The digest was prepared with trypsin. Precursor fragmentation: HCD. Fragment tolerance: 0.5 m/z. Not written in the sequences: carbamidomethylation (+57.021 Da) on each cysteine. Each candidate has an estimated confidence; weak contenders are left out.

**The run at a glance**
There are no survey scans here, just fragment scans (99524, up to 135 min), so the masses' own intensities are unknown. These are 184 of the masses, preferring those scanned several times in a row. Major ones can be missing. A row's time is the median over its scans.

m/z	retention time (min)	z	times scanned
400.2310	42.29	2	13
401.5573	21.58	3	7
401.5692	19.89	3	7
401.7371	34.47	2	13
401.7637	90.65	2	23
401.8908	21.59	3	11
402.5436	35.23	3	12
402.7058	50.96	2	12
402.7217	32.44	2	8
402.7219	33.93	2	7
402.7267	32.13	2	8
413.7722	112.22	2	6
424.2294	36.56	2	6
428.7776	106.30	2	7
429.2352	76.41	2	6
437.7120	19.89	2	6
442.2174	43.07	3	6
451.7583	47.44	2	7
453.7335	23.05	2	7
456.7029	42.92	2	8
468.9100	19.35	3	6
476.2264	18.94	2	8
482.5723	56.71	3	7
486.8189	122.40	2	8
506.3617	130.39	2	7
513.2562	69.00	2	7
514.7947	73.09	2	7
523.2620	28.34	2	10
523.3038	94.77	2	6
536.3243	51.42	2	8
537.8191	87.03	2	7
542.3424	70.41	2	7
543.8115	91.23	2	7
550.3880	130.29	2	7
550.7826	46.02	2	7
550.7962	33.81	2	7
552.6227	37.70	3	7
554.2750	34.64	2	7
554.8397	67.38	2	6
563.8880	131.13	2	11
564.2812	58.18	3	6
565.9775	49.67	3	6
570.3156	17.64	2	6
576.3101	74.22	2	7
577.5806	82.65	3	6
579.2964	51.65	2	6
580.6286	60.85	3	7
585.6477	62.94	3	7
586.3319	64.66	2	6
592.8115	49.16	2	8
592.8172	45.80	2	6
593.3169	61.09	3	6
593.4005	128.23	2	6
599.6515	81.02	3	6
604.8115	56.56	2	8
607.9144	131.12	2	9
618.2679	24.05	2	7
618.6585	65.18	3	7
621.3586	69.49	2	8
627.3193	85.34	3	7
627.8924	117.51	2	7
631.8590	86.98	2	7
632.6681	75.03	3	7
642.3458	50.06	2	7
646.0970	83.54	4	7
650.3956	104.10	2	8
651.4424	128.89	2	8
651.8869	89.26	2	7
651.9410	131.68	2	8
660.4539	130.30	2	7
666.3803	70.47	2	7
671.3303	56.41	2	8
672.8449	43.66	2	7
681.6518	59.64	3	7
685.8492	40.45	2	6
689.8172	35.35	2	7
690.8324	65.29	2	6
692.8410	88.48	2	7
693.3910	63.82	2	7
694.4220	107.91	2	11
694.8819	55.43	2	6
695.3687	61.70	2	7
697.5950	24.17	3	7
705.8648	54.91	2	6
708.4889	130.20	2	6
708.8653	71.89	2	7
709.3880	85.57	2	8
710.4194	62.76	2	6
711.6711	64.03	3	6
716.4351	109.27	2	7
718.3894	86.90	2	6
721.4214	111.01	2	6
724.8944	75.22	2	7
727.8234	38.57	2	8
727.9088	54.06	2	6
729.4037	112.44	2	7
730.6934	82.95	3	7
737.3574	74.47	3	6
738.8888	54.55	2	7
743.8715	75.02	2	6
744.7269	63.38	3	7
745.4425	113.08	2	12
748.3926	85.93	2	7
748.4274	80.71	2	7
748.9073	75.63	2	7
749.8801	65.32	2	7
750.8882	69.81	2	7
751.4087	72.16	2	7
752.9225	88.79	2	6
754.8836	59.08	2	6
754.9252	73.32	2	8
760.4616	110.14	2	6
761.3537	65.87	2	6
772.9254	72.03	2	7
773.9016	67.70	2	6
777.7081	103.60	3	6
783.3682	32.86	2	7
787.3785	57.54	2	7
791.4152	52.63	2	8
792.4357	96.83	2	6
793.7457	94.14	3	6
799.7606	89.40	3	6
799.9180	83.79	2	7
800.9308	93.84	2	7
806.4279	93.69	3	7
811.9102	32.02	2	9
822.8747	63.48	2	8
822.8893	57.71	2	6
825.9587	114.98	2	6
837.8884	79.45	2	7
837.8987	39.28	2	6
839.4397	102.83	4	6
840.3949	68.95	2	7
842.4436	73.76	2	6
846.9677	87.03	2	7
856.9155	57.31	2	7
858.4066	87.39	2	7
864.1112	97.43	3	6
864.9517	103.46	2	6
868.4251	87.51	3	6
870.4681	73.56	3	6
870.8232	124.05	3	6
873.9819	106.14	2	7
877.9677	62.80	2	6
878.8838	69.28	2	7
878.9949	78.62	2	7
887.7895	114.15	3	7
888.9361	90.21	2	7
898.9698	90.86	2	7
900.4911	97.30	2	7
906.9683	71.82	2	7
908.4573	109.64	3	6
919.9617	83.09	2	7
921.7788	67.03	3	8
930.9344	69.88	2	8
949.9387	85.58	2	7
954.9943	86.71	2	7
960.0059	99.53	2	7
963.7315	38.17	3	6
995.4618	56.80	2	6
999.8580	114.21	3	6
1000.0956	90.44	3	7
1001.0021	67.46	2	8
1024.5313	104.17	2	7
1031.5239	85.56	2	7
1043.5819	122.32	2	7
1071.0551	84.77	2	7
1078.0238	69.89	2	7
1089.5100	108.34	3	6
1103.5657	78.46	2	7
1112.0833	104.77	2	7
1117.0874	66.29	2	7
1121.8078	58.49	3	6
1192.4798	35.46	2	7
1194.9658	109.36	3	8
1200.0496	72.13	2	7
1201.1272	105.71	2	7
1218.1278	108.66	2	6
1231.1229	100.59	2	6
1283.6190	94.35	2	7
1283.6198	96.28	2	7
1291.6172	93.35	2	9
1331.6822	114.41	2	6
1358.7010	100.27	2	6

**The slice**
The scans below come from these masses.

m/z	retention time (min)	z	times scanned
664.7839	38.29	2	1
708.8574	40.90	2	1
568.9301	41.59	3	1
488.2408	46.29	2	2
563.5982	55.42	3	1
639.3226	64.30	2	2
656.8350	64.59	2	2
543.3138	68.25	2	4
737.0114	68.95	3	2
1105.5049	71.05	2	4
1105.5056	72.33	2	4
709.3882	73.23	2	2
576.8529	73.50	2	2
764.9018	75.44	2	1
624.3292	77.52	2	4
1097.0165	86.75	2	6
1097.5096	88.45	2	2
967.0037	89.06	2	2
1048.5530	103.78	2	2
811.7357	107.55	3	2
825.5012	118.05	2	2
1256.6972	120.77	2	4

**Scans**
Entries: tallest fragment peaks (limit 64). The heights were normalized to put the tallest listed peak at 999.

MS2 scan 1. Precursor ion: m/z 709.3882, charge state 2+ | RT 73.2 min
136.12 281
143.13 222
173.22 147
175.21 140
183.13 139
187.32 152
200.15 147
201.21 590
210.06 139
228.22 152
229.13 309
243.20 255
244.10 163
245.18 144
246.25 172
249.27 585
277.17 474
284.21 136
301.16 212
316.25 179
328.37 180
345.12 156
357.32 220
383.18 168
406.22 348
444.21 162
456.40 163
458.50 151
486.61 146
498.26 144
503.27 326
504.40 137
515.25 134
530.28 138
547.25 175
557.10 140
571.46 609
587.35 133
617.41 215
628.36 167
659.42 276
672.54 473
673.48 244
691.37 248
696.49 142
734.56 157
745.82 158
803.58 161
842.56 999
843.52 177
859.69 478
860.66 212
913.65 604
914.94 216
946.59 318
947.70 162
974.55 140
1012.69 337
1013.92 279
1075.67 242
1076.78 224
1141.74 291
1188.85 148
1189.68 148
Top candidate: LYEVAGLTPEVAR, confident
Annotation: 136.12: imm(Y); 175.21: y1; 228.22: y2-H2O; 246.25: y2; 249.27: a2; 277.17: b2; 406.22: b3; 456.40: y4-H2O; 571.46: y5; 672.54: y6; 673.48: y6 13C; 842.56: y8; 843.52: y8 13C; 913.65: y9; 1012.69: y10; 1141.74: y11

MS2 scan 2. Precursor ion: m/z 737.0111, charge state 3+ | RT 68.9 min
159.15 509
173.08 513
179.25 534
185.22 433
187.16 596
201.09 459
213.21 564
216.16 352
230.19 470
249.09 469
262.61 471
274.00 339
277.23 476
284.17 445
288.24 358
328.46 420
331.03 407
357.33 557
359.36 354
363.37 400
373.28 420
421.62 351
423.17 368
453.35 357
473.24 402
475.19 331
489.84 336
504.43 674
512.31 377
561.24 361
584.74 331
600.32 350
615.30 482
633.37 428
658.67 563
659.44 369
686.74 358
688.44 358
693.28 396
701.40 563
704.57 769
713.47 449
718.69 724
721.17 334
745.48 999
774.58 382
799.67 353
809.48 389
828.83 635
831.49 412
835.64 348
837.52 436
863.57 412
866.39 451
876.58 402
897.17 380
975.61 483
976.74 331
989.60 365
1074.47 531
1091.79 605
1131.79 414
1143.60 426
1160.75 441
Top candidate: FEM[Oxidation]GDAAVLVSVNDGPNNTSR, probable
Annotation: 249.09: a2; 277.23: b2; 363.37: y3; 688.44: y6; 745.48: y7; 837.52: b8; 1160.75: y11

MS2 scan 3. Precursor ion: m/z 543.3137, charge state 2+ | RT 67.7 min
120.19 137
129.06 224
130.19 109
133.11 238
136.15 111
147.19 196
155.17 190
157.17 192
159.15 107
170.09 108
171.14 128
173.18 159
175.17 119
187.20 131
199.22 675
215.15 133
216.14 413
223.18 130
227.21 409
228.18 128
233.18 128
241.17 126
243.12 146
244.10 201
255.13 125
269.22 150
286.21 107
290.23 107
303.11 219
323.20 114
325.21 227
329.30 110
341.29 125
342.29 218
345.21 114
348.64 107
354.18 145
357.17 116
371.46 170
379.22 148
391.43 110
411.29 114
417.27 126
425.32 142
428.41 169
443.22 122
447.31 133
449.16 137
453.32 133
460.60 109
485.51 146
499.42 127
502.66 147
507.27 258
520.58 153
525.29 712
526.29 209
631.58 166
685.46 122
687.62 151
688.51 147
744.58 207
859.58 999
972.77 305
Top candidate: LLDIENQLK, confident
Annotation: 147.19: y1; 199.22: a2; 227.21: b2; 342.29: b3; 631.58: y5; 744.58: y6; 859.58: y7; 972.77: y8

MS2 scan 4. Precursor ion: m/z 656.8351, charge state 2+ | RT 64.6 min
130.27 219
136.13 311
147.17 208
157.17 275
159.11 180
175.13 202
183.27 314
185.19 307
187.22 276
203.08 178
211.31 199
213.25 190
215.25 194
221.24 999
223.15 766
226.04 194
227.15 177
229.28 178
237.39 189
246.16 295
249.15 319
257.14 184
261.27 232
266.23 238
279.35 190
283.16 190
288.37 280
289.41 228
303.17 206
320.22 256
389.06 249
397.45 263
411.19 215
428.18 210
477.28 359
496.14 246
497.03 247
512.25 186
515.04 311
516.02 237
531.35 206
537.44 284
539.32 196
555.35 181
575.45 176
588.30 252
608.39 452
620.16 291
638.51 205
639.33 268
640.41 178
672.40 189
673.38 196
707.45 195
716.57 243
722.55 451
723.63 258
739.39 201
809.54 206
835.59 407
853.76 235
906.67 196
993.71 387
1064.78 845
Top candidate: TFASALNAYQAR, confident
Annotation: 136.13: imm(Y); 157.17: y1-H2O; 175.13: y1; 221.24: a2; 229.28: y2-NH3; 246.16: y2; 249.15: b2; 320.22: b3; 537.44: y4; 608.39: y5; 722.55: y6; 723.63: y6 13C; 835.59: y7; 906.67: y8; 993.71: y9; 1064.78: y10

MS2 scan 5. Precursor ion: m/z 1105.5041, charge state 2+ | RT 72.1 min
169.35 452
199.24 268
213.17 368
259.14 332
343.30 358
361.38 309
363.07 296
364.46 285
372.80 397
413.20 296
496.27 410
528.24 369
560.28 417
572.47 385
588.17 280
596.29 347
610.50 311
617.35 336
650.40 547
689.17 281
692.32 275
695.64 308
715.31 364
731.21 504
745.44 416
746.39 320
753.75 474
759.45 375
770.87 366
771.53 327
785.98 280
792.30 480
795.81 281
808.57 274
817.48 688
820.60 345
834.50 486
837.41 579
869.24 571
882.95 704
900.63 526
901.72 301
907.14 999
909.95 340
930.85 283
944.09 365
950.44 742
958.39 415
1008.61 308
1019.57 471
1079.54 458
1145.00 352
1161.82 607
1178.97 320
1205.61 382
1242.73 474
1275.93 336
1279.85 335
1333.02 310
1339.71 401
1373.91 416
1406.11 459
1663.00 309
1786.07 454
Top candidate: FEM[Oxidation]GDAAVLVSVNDGPNN[Deamidated]TSR, possible; or FEM[Oxidation]GDAAVLVSVNDGPN[Deamidated]NTSR, unlikely
Annotation for the leading candidate: 259.14: b2-H2O; 363.07: y3; 596.29: b5; 689.17: y6; 837.41: b8; 950.44: b9; 1161.82: y11; 1373.91: y13

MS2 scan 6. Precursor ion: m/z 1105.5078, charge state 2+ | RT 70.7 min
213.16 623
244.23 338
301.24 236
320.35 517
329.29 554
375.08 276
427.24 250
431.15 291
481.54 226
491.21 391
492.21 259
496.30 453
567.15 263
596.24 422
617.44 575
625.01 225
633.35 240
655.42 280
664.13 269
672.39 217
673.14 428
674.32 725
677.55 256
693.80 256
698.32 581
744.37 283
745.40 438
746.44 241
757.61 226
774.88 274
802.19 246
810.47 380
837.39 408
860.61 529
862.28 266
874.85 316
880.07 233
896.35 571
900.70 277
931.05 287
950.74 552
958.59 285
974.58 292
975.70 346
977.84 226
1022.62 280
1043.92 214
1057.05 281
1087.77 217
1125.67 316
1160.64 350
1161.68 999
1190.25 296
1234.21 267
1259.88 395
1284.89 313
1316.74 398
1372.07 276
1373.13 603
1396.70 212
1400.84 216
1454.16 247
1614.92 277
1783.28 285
Top candidate: FEM[Oxidation]GDAAVLVSVN[Deamidated]DGPNNTSR, possible; or FEM[Oxidation]GDAAVLVSVNDGPNNTSR picked at isotope +1, unlikely
Annotation for the leading candidate: 481.54: b4; 596.24: b5; 745.40: y7; 746.44: y7 13C; 837.39: b8; 860.61: y8; 950.74: b9; 958.59: y9-NH3 or y19-H2O++; 975.70: y9; 1161.68: y11; 1614.92: y16

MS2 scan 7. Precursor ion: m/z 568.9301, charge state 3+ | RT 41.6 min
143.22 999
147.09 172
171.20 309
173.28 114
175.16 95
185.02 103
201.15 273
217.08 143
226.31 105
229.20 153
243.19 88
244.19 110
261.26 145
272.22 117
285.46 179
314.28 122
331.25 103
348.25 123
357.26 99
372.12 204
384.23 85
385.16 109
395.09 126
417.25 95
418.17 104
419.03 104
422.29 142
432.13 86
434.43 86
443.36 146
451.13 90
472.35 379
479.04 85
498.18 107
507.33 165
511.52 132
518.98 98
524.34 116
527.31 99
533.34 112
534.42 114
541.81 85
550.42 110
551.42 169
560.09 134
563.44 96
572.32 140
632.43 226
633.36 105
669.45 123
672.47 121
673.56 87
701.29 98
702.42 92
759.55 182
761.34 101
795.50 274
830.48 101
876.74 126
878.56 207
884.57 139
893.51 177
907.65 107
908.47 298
Top candidate: GLGDGGNLHM[Oxidation]FNQSNK, probable
Annotation: 143.22: a2; 147.09: y1; 171.20: b2; 243.19: y2-H2O; 261.26: y2; 331.25: y3-NH3; 348.25: y3; 511.52: y8++; 572.32: y5-H2O; 884.57: y7

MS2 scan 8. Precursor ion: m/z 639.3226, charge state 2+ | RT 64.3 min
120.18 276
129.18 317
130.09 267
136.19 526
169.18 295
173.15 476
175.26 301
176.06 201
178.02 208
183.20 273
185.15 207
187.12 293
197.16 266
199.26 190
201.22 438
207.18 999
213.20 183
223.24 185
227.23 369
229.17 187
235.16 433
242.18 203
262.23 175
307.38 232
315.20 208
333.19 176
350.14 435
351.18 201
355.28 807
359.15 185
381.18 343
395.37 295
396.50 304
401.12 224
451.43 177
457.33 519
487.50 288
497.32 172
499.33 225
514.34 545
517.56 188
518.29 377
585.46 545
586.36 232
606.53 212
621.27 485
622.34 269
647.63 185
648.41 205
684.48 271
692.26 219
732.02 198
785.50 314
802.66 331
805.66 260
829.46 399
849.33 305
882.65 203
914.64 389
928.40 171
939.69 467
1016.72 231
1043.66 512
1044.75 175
Top candidate: SFEETVAPELR, confident
Annotation: 120.18: imm(F); 175.26: y1; 207.18: a2; 235.16: b2; 514.34: y4; 585.46: y5; 586.36: y5 13C; 684.48: y6; 785.50: y7; 914.64: y8; 1043.66: y9; 1044.75: y9 13C

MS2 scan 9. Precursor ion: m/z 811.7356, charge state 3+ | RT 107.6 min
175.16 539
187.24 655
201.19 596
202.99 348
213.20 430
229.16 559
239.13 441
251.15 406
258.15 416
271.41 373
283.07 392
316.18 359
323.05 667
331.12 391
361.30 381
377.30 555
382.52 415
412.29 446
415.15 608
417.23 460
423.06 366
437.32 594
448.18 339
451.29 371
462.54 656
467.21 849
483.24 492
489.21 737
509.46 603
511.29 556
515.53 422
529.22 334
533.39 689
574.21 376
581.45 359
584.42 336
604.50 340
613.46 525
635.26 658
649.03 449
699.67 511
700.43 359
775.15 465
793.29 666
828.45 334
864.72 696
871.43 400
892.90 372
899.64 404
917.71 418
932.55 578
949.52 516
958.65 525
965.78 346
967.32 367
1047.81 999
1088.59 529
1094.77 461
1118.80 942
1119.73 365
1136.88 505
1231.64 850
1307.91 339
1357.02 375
Top candidate: TTNAAGESALGDLIADSQLAATADR picked at isotope +1, confident
Annotation: 175.16: y1 or a2; 361.30: y3; 462.54: y4; 533.39: y5; 604.50: y6; 932.55: y9; 1047.81: y10; 1088.59: b12; 1118.80: y11; 1119.73: y11 13C; 1231.64: y12

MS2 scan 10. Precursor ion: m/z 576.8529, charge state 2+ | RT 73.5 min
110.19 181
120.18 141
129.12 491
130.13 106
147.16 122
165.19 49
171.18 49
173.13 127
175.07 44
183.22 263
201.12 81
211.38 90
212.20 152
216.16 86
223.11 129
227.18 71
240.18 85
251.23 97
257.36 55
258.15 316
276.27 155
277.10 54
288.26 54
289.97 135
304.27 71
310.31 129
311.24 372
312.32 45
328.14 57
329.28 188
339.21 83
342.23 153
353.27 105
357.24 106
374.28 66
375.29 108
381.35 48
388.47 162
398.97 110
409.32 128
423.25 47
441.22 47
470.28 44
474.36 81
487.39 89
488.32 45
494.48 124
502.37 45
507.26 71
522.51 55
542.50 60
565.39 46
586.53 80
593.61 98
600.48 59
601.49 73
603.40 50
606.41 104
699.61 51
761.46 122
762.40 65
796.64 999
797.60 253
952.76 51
Top candidate: EAGVPLVVLAGK, confident
Annotation: 129.12: y1-H2O; 147.16: y1; 173.13: a2; 183.22: b2-H2O; 201.12: b2; 240.18: b3-H2O; 258.15: b3; 329.28: a4; 339.21: b4-H2O; 357.24: b4; 398.97: y8++; 470.28: y5-NH3; 487.39: y5; 586.53: y6; 699.61: y7; 796.64: y8; 797.60: y8 13C; 952.76: y10

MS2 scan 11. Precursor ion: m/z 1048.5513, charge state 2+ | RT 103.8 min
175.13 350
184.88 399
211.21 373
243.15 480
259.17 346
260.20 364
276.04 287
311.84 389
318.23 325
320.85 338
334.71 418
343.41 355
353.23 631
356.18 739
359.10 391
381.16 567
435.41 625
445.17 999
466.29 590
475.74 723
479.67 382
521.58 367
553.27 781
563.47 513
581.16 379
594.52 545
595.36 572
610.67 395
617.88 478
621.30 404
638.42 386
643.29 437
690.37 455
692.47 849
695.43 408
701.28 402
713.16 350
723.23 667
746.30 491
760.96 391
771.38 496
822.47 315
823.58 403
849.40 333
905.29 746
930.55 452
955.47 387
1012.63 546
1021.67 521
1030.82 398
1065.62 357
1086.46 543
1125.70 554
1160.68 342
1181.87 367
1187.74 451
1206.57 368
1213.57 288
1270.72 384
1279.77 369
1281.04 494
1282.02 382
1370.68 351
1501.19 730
Top candidate: ELVSPYGDSLLVVGAEGYVK picked at isotope +1, possible
Annotation: 243.15: b2; 466.29: y4; 595.36: y5; 617.88: y12++; 723.23: y7; 746.30: b7; 822.47: y8

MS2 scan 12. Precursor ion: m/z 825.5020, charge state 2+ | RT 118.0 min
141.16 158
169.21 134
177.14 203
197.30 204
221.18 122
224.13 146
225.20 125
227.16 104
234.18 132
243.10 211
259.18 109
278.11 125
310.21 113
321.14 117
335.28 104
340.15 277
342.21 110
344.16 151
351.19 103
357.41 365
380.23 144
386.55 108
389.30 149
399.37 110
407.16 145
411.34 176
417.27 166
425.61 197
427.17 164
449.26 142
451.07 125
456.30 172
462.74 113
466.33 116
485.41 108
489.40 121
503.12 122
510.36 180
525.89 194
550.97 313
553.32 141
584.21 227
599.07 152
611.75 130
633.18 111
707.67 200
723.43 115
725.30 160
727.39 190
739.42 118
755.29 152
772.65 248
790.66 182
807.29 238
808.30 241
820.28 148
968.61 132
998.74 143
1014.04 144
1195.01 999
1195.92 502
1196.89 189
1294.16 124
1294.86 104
Top candidate: QLDVPVLLSNVLIAR, probable
Annotation: 357.41: b3; 456.30: b4; 553.32: b5; 772.65: y7; 998.74: y9; 1195.01: y11; 1195.92: y11 13C; 1294.16: y12

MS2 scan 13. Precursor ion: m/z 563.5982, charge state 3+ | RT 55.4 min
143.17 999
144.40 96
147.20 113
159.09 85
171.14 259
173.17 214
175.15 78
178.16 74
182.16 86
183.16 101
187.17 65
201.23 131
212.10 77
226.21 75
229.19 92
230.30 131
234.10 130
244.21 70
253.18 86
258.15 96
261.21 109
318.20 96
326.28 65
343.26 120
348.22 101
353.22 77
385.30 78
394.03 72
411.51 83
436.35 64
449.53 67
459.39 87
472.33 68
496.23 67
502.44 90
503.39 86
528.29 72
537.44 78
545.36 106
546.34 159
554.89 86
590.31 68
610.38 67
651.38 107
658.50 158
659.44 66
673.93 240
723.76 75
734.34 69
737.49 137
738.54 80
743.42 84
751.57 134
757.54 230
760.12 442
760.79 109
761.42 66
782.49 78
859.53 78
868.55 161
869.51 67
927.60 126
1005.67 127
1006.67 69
Compared with scan 7, this peptide measures about 16.00 Da lighter. Shared peaks include scan 7's b2, y1, y2 and y3. Moved by the same mass: that scan's y7 to 868.55.
Top candidate: GLGDGGNLHMFNQSNK, confident
Annotation: 143.17: a2; 147.20: y1; 171.14: b2; 244.21: y2-NH3; 261.21: y2; 343.26: b4; 348.22: y3; 411.51: b9++; 590.31: y5; 673.93: y12++; 737.49: y6; 738.54: y6 13C; 760.12: y14++; 868.55: y7; 869.51: y7 13C; 1005.67: y8; 1006.67: y8 13C

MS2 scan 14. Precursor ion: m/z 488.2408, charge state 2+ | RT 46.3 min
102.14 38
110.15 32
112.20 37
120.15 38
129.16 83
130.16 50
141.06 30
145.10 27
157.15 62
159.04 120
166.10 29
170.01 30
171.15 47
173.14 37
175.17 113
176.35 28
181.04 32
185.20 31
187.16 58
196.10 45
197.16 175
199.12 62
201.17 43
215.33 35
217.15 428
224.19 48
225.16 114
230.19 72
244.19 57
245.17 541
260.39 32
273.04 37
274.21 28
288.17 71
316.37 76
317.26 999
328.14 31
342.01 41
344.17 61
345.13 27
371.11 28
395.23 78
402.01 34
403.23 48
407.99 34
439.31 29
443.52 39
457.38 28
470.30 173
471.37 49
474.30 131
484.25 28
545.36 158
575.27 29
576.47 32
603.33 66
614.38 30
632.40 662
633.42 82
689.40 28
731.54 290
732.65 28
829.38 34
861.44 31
Top candidate: DEVSAALDR, confident
Annotation: 157.15: y1-H2O; 175.17: y1; 217.15: a2; 245.17: b2; 344.17: b3; 403.23: y3; 457.38: y4-NH3; 474.30: y4; 484.25: b5-H2O; 545.36: y5; 614.38: y6-H2O; 632.40: y6; 633.42: y6 13C; 731.54: y7; 732.65: y7 13C

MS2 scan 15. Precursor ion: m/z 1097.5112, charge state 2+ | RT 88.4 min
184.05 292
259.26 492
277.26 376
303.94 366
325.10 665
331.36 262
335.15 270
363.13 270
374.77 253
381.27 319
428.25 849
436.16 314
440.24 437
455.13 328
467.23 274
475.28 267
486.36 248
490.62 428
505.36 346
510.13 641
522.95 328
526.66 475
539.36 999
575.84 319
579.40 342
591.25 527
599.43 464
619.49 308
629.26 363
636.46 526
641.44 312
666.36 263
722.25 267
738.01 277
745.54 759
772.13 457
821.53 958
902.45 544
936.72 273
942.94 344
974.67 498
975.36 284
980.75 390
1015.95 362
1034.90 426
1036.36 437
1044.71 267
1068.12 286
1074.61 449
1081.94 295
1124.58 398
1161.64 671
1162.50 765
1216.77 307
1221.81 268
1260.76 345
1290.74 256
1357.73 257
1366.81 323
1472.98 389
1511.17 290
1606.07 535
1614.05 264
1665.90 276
Relative to scan 2, the neutral mass is about 15.00 Da lighter. Shared peaks include that scan's b2, y3 and y7.
Top candidate: FEMGDAAVLVSVN[Deamidated]DGPNNTSR, likely; or FEMGDAAVLVSVNDGPNN[Deamidated]TSR, unlikely
Annotation for the leading candidate: 259.26: b2-H2O; 277.26: b2; 363.13: y3; 722.25: b7; 745.54: y7; 821.53: b8; 975.36: y9; 1074.61: y10; 1161.64: y11; 1260.76: y12; 1472.98: y14

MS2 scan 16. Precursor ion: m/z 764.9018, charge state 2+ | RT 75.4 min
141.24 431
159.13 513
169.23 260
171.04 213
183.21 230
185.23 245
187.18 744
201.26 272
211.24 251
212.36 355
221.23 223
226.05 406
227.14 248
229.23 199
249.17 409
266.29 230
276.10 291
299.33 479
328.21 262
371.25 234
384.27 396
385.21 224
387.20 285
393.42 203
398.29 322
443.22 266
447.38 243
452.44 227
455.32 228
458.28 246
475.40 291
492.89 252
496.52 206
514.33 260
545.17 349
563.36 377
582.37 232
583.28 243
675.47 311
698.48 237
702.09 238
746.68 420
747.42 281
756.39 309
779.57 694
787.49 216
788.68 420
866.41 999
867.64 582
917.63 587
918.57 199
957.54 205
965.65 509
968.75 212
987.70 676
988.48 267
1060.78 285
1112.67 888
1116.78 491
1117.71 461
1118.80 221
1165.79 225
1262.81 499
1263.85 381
Top candidate: IANLEAQ[Deamidated]LAEAQTR, probable
Annotation: 185.23: b2; 299.33: b3; 458.28: y4-NH3; 475.40: y4; 675.47: y6; 756.39: precursor-H2O++; 788.68: y7; 917.63: y8; 918.57: y8 13C; 1117.71: y10; 1118.80: y10 13C

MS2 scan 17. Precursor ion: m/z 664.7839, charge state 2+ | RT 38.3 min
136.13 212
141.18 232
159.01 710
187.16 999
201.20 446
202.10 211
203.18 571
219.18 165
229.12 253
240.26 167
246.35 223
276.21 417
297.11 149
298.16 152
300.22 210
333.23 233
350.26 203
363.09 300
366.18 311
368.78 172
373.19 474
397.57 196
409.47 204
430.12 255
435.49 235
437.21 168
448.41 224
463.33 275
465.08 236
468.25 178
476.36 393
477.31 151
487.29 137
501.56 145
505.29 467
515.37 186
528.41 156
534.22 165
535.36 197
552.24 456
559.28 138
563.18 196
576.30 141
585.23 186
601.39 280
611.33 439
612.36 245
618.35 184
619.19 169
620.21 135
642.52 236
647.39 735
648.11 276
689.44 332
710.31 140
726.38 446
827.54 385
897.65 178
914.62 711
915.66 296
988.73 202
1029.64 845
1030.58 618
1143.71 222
Top candidate: GELDSTDSDYAR, confident
Annotation: 136.13: imm(Y); 159.01: a2; 187.16: b2; 246.35: y2; 300.22: b3; 409.47: y3; 515.37: y9++; 585.23: b6-H2O; 611.33: y5; 726.38: y6; 827.54: y7; 914.62: y8; 915.66: y8 13C; 1029.64: y9; 1030.58: y9 13C

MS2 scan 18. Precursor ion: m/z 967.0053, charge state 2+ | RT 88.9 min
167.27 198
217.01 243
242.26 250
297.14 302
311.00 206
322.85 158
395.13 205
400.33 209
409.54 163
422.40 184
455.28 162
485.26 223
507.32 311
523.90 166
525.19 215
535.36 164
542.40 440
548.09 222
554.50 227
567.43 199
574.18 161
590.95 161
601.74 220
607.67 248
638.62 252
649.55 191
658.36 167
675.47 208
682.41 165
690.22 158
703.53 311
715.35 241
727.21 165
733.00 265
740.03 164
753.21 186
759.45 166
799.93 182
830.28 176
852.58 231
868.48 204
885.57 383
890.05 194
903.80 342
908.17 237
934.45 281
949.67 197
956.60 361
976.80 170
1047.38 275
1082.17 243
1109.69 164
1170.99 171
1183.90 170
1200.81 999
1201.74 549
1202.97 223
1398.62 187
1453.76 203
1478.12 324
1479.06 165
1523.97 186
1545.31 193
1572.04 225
Top candidate: AGALAANYPFATIEPNVGR picked at isotope +1, possible
Annotation: 455.28: b6; 542.40: y5; 682.41: y12++; 715.35: b8-NH3; 868.48: y8-NH3; 885.57: y8; 956.60: y9; 1200.81: y11; 1201.74: y11 13C; 1478.12: y13; 1479.06: y13 13C

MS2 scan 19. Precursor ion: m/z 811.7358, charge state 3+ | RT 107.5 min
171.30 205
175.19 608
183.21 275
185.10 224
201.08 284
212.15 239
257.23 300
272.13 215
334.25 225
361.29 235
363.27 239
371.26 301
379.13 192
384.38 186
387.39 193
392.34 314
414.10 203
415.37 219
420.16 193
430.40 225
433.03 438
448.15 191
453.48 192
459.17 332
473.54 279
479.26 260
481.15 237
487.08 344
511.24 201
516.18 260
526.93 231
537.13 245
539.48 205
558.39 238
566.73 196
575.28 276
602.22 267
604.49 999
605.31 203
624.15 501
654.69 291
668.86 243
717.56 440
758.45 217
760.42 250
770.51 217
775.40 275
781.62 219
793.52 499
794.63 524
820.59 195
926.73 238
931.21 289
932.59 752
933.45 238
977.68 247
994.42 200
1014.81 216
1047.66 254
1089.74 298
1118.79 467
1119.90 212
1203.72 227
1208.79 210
Top candidate: TTNAAGESALGDLIADSQLAATADR picked at isotope +1, probable
Annotation: 175.19: y1; 185.10: b2-H2O; 361.29: y3; 371.26: b4-NH3; 459.17: b5; 604.49: y6; 605.31: y6 13C; 717.56: y7; 794.63: b17++; 932.59: y9; 933.45: y9 13C; 1047.66: y10; 1118.79: y11; 1119.90: y11 13C

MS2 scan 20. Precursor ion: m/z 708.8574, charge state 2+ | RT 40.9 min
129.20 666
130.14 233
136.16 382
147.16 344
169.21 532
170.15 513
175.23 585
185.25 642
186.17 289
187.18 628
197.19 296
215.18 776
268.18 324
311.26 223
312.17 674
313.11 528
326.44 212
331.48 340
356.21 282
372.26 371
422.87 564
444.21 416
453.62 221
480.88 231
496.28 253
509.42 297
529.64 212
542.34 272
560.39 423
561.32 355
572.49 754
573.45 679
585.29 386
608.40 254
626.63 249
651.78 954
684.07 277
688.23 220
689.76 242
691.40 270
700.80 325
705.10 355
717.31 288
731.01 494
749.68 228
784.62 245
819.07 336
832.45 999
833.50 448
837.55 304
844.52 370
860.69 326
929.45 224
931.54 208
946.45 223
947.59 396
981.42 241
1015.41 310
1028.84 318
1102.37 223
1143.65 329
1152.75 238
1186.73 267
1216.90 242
Top candidate: DVTGAERDEGVLR, confident
Annotation: 175.23: y1; 187.18: a2; 197.19: b2-H2O; 215.18: b2; 356.21: b4-NH3 or b7-H2O++; 422.87: y7++ or b8++; 444.21: b5; 542.34: y10-H2O++; 844.52: y7

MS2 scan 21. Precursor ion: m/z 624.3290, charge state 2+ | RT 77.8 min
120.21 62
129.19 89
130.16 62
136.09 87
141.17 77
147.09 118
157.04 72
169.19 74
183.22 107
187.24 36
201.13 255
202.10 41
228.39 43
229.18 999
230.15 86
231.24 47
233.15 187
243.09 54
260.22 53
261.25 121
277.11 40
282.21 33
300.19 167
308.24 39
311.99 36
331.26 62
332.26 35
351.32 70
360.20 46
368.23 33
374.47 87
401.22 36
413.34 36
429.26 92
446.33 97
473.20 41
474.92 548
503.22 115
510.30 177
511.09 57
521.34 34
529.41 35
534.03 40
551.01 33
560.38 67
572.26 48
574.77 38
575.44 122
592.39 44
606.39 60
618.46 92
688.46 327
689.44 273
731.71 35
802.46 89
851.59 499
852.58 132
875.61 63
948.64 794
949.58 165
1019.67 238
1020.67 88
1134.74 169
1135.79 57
Top candidate: LDAPYLEDAIK, confident
Annotation: 129.19: y1-H2O; 136.09: imm(Y); 147.09: y1; 201.13: a2; 229.18: b2; 260.22: y2; 282.21: b3-H2O; 300.19: b3; 331.26: y3; 429.26: y4-NH3; 446.33: y4; 474.92: y8++; 510.30: y9++; 560.38: b5; 575.44: y5; 688.46: y6; 802.46: b7; 851.59: y7; 852.58: y7 13C; 948.64: y8; 949.58: y8 13C; 1019.67: y9; 1020.67: y9 13C; 1134.74: y10; 1135.79: y10 13C

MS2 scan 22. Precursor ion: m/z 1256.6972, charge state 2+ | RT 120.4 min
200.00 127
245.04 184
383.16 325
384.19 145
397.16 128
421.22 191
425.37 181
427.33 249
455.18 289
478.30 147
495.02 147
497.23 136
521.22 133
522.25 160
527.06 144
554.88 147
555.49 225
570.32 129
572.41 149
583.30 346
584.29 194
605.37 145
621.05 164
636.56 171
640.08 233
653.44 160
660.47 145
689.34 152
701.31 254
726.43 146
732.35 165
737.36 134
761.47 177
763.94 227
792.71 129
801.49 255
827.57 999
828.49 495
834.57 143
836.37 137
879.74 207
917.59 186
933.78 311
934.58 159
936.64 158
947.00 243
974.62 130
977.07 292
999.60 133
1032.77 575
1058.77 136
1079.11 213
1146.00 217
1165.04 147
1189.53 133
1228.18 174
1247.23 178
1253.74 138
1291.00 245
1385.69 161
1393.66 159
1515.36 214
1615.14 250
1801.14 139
Top candidate: LAQAVSRTGELGVVSGTGIDNVLVR picked at isotope +1, possible
Annotation: 455.18: a5; 570.32: b6; 583.30: y5-NH3 or b12-H2O++; 726.43: b7; 827.57: b8; 1247.23: precursor-H2O++; 1385.69: y14

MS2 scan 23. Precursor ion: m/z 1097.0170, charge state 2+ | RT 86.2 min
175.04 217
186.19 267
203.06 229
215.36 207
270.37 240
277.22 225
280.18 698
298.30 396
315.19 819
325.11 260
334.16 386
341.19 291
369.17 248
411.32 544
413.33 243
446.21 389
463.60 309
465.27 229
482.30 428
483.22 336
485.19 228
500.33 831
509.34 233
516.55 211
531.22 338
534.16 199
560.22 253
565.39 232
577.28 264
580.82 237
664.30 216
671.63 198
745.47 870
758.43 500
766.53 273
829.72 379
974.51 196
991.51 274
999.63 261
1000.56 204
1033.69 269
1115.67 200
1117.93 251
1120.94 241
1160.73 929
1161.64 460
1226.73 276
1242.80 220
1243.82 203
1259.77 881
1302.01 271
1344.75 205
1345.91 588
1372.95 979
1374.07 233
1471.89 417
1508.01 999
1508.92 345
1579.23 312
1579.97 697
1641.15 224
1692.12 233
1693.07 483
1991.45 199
Against scan 2, this peptide measures about 15.99 Da lighter. Recurring here: scan 2's b2, y7 and y11.
Top candidate: FEMGDAAVLVSVNDGPNNTSR, confident
Annotation: 277.22: b2; 465.27: b4; 580.82: y11++; 745.47: y7; 974.51: y9; 1033.69: b10; 1160.73: y11; 1161.64: y11 13C; 1242.80: y12-NH3; 1243.82: y12-NH3 13C; 1259.77: y12; 1372.95: y13; 1374.07: y13 13C; 1471.89: y14

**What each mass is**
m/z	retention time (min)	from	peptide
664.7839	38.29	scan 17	GELDSTDSDYAR
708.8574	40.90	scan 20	DVTGAERDEGVLR
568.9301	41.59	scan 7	GLGDGGNLHM[Oxidation]FNQSNK
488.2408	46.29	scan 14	DEVSAALDR
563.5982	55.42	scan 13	GLGDGGNLHMFNQSNK
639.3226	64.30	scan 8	SFEETVAPELR
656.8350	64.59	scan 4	TFASALNAYQAR
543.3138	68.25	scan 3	LLDIENQLK
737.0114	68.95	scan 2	FEM[Oxidation]GDAAVLVSVNDGPNNTSR
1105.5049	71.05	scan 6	FEM[Oxidation]GDAAVLVSVN[Deamidated]DGPNNTSR (uncertain)
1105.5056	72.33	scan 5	FEM[Oxidation]GDAAVLVSVNDGPNN[Deamidated]TSR (uncertain)
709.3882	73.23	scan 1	LYEVAGLTPEVAR
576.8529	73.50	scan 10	EAGVPLVVLAGK
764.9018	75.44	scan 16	IANLEAQ[Deamidated]LAEAQTR
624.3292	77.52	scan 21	LDAPYLEDAIK
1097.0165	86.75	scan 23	FEMGDAAVLVSVNDGPNNTSR
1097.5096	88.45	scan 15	FEMGDAAVLVSVN[Deamidated]DGPNNTSR (site uncertain)
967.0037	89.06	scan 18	AGALAANYPFATIEPNVGR picked at isotope +1 (only a guess)
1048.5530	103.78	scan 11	ELVSPYGDSLLVVGAEGYVK picked at isotope +1 (uncertain)
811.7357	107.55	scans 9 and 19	TTNAAGESALGDLIADSQLAATADR picked at isotope +1
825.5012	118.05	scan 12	QLDVPVLLSNVLIAR
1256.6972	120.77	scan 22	LAQAVSRTGELGVVSGTGIDNVLVR picked at isotope +1 (uncertain)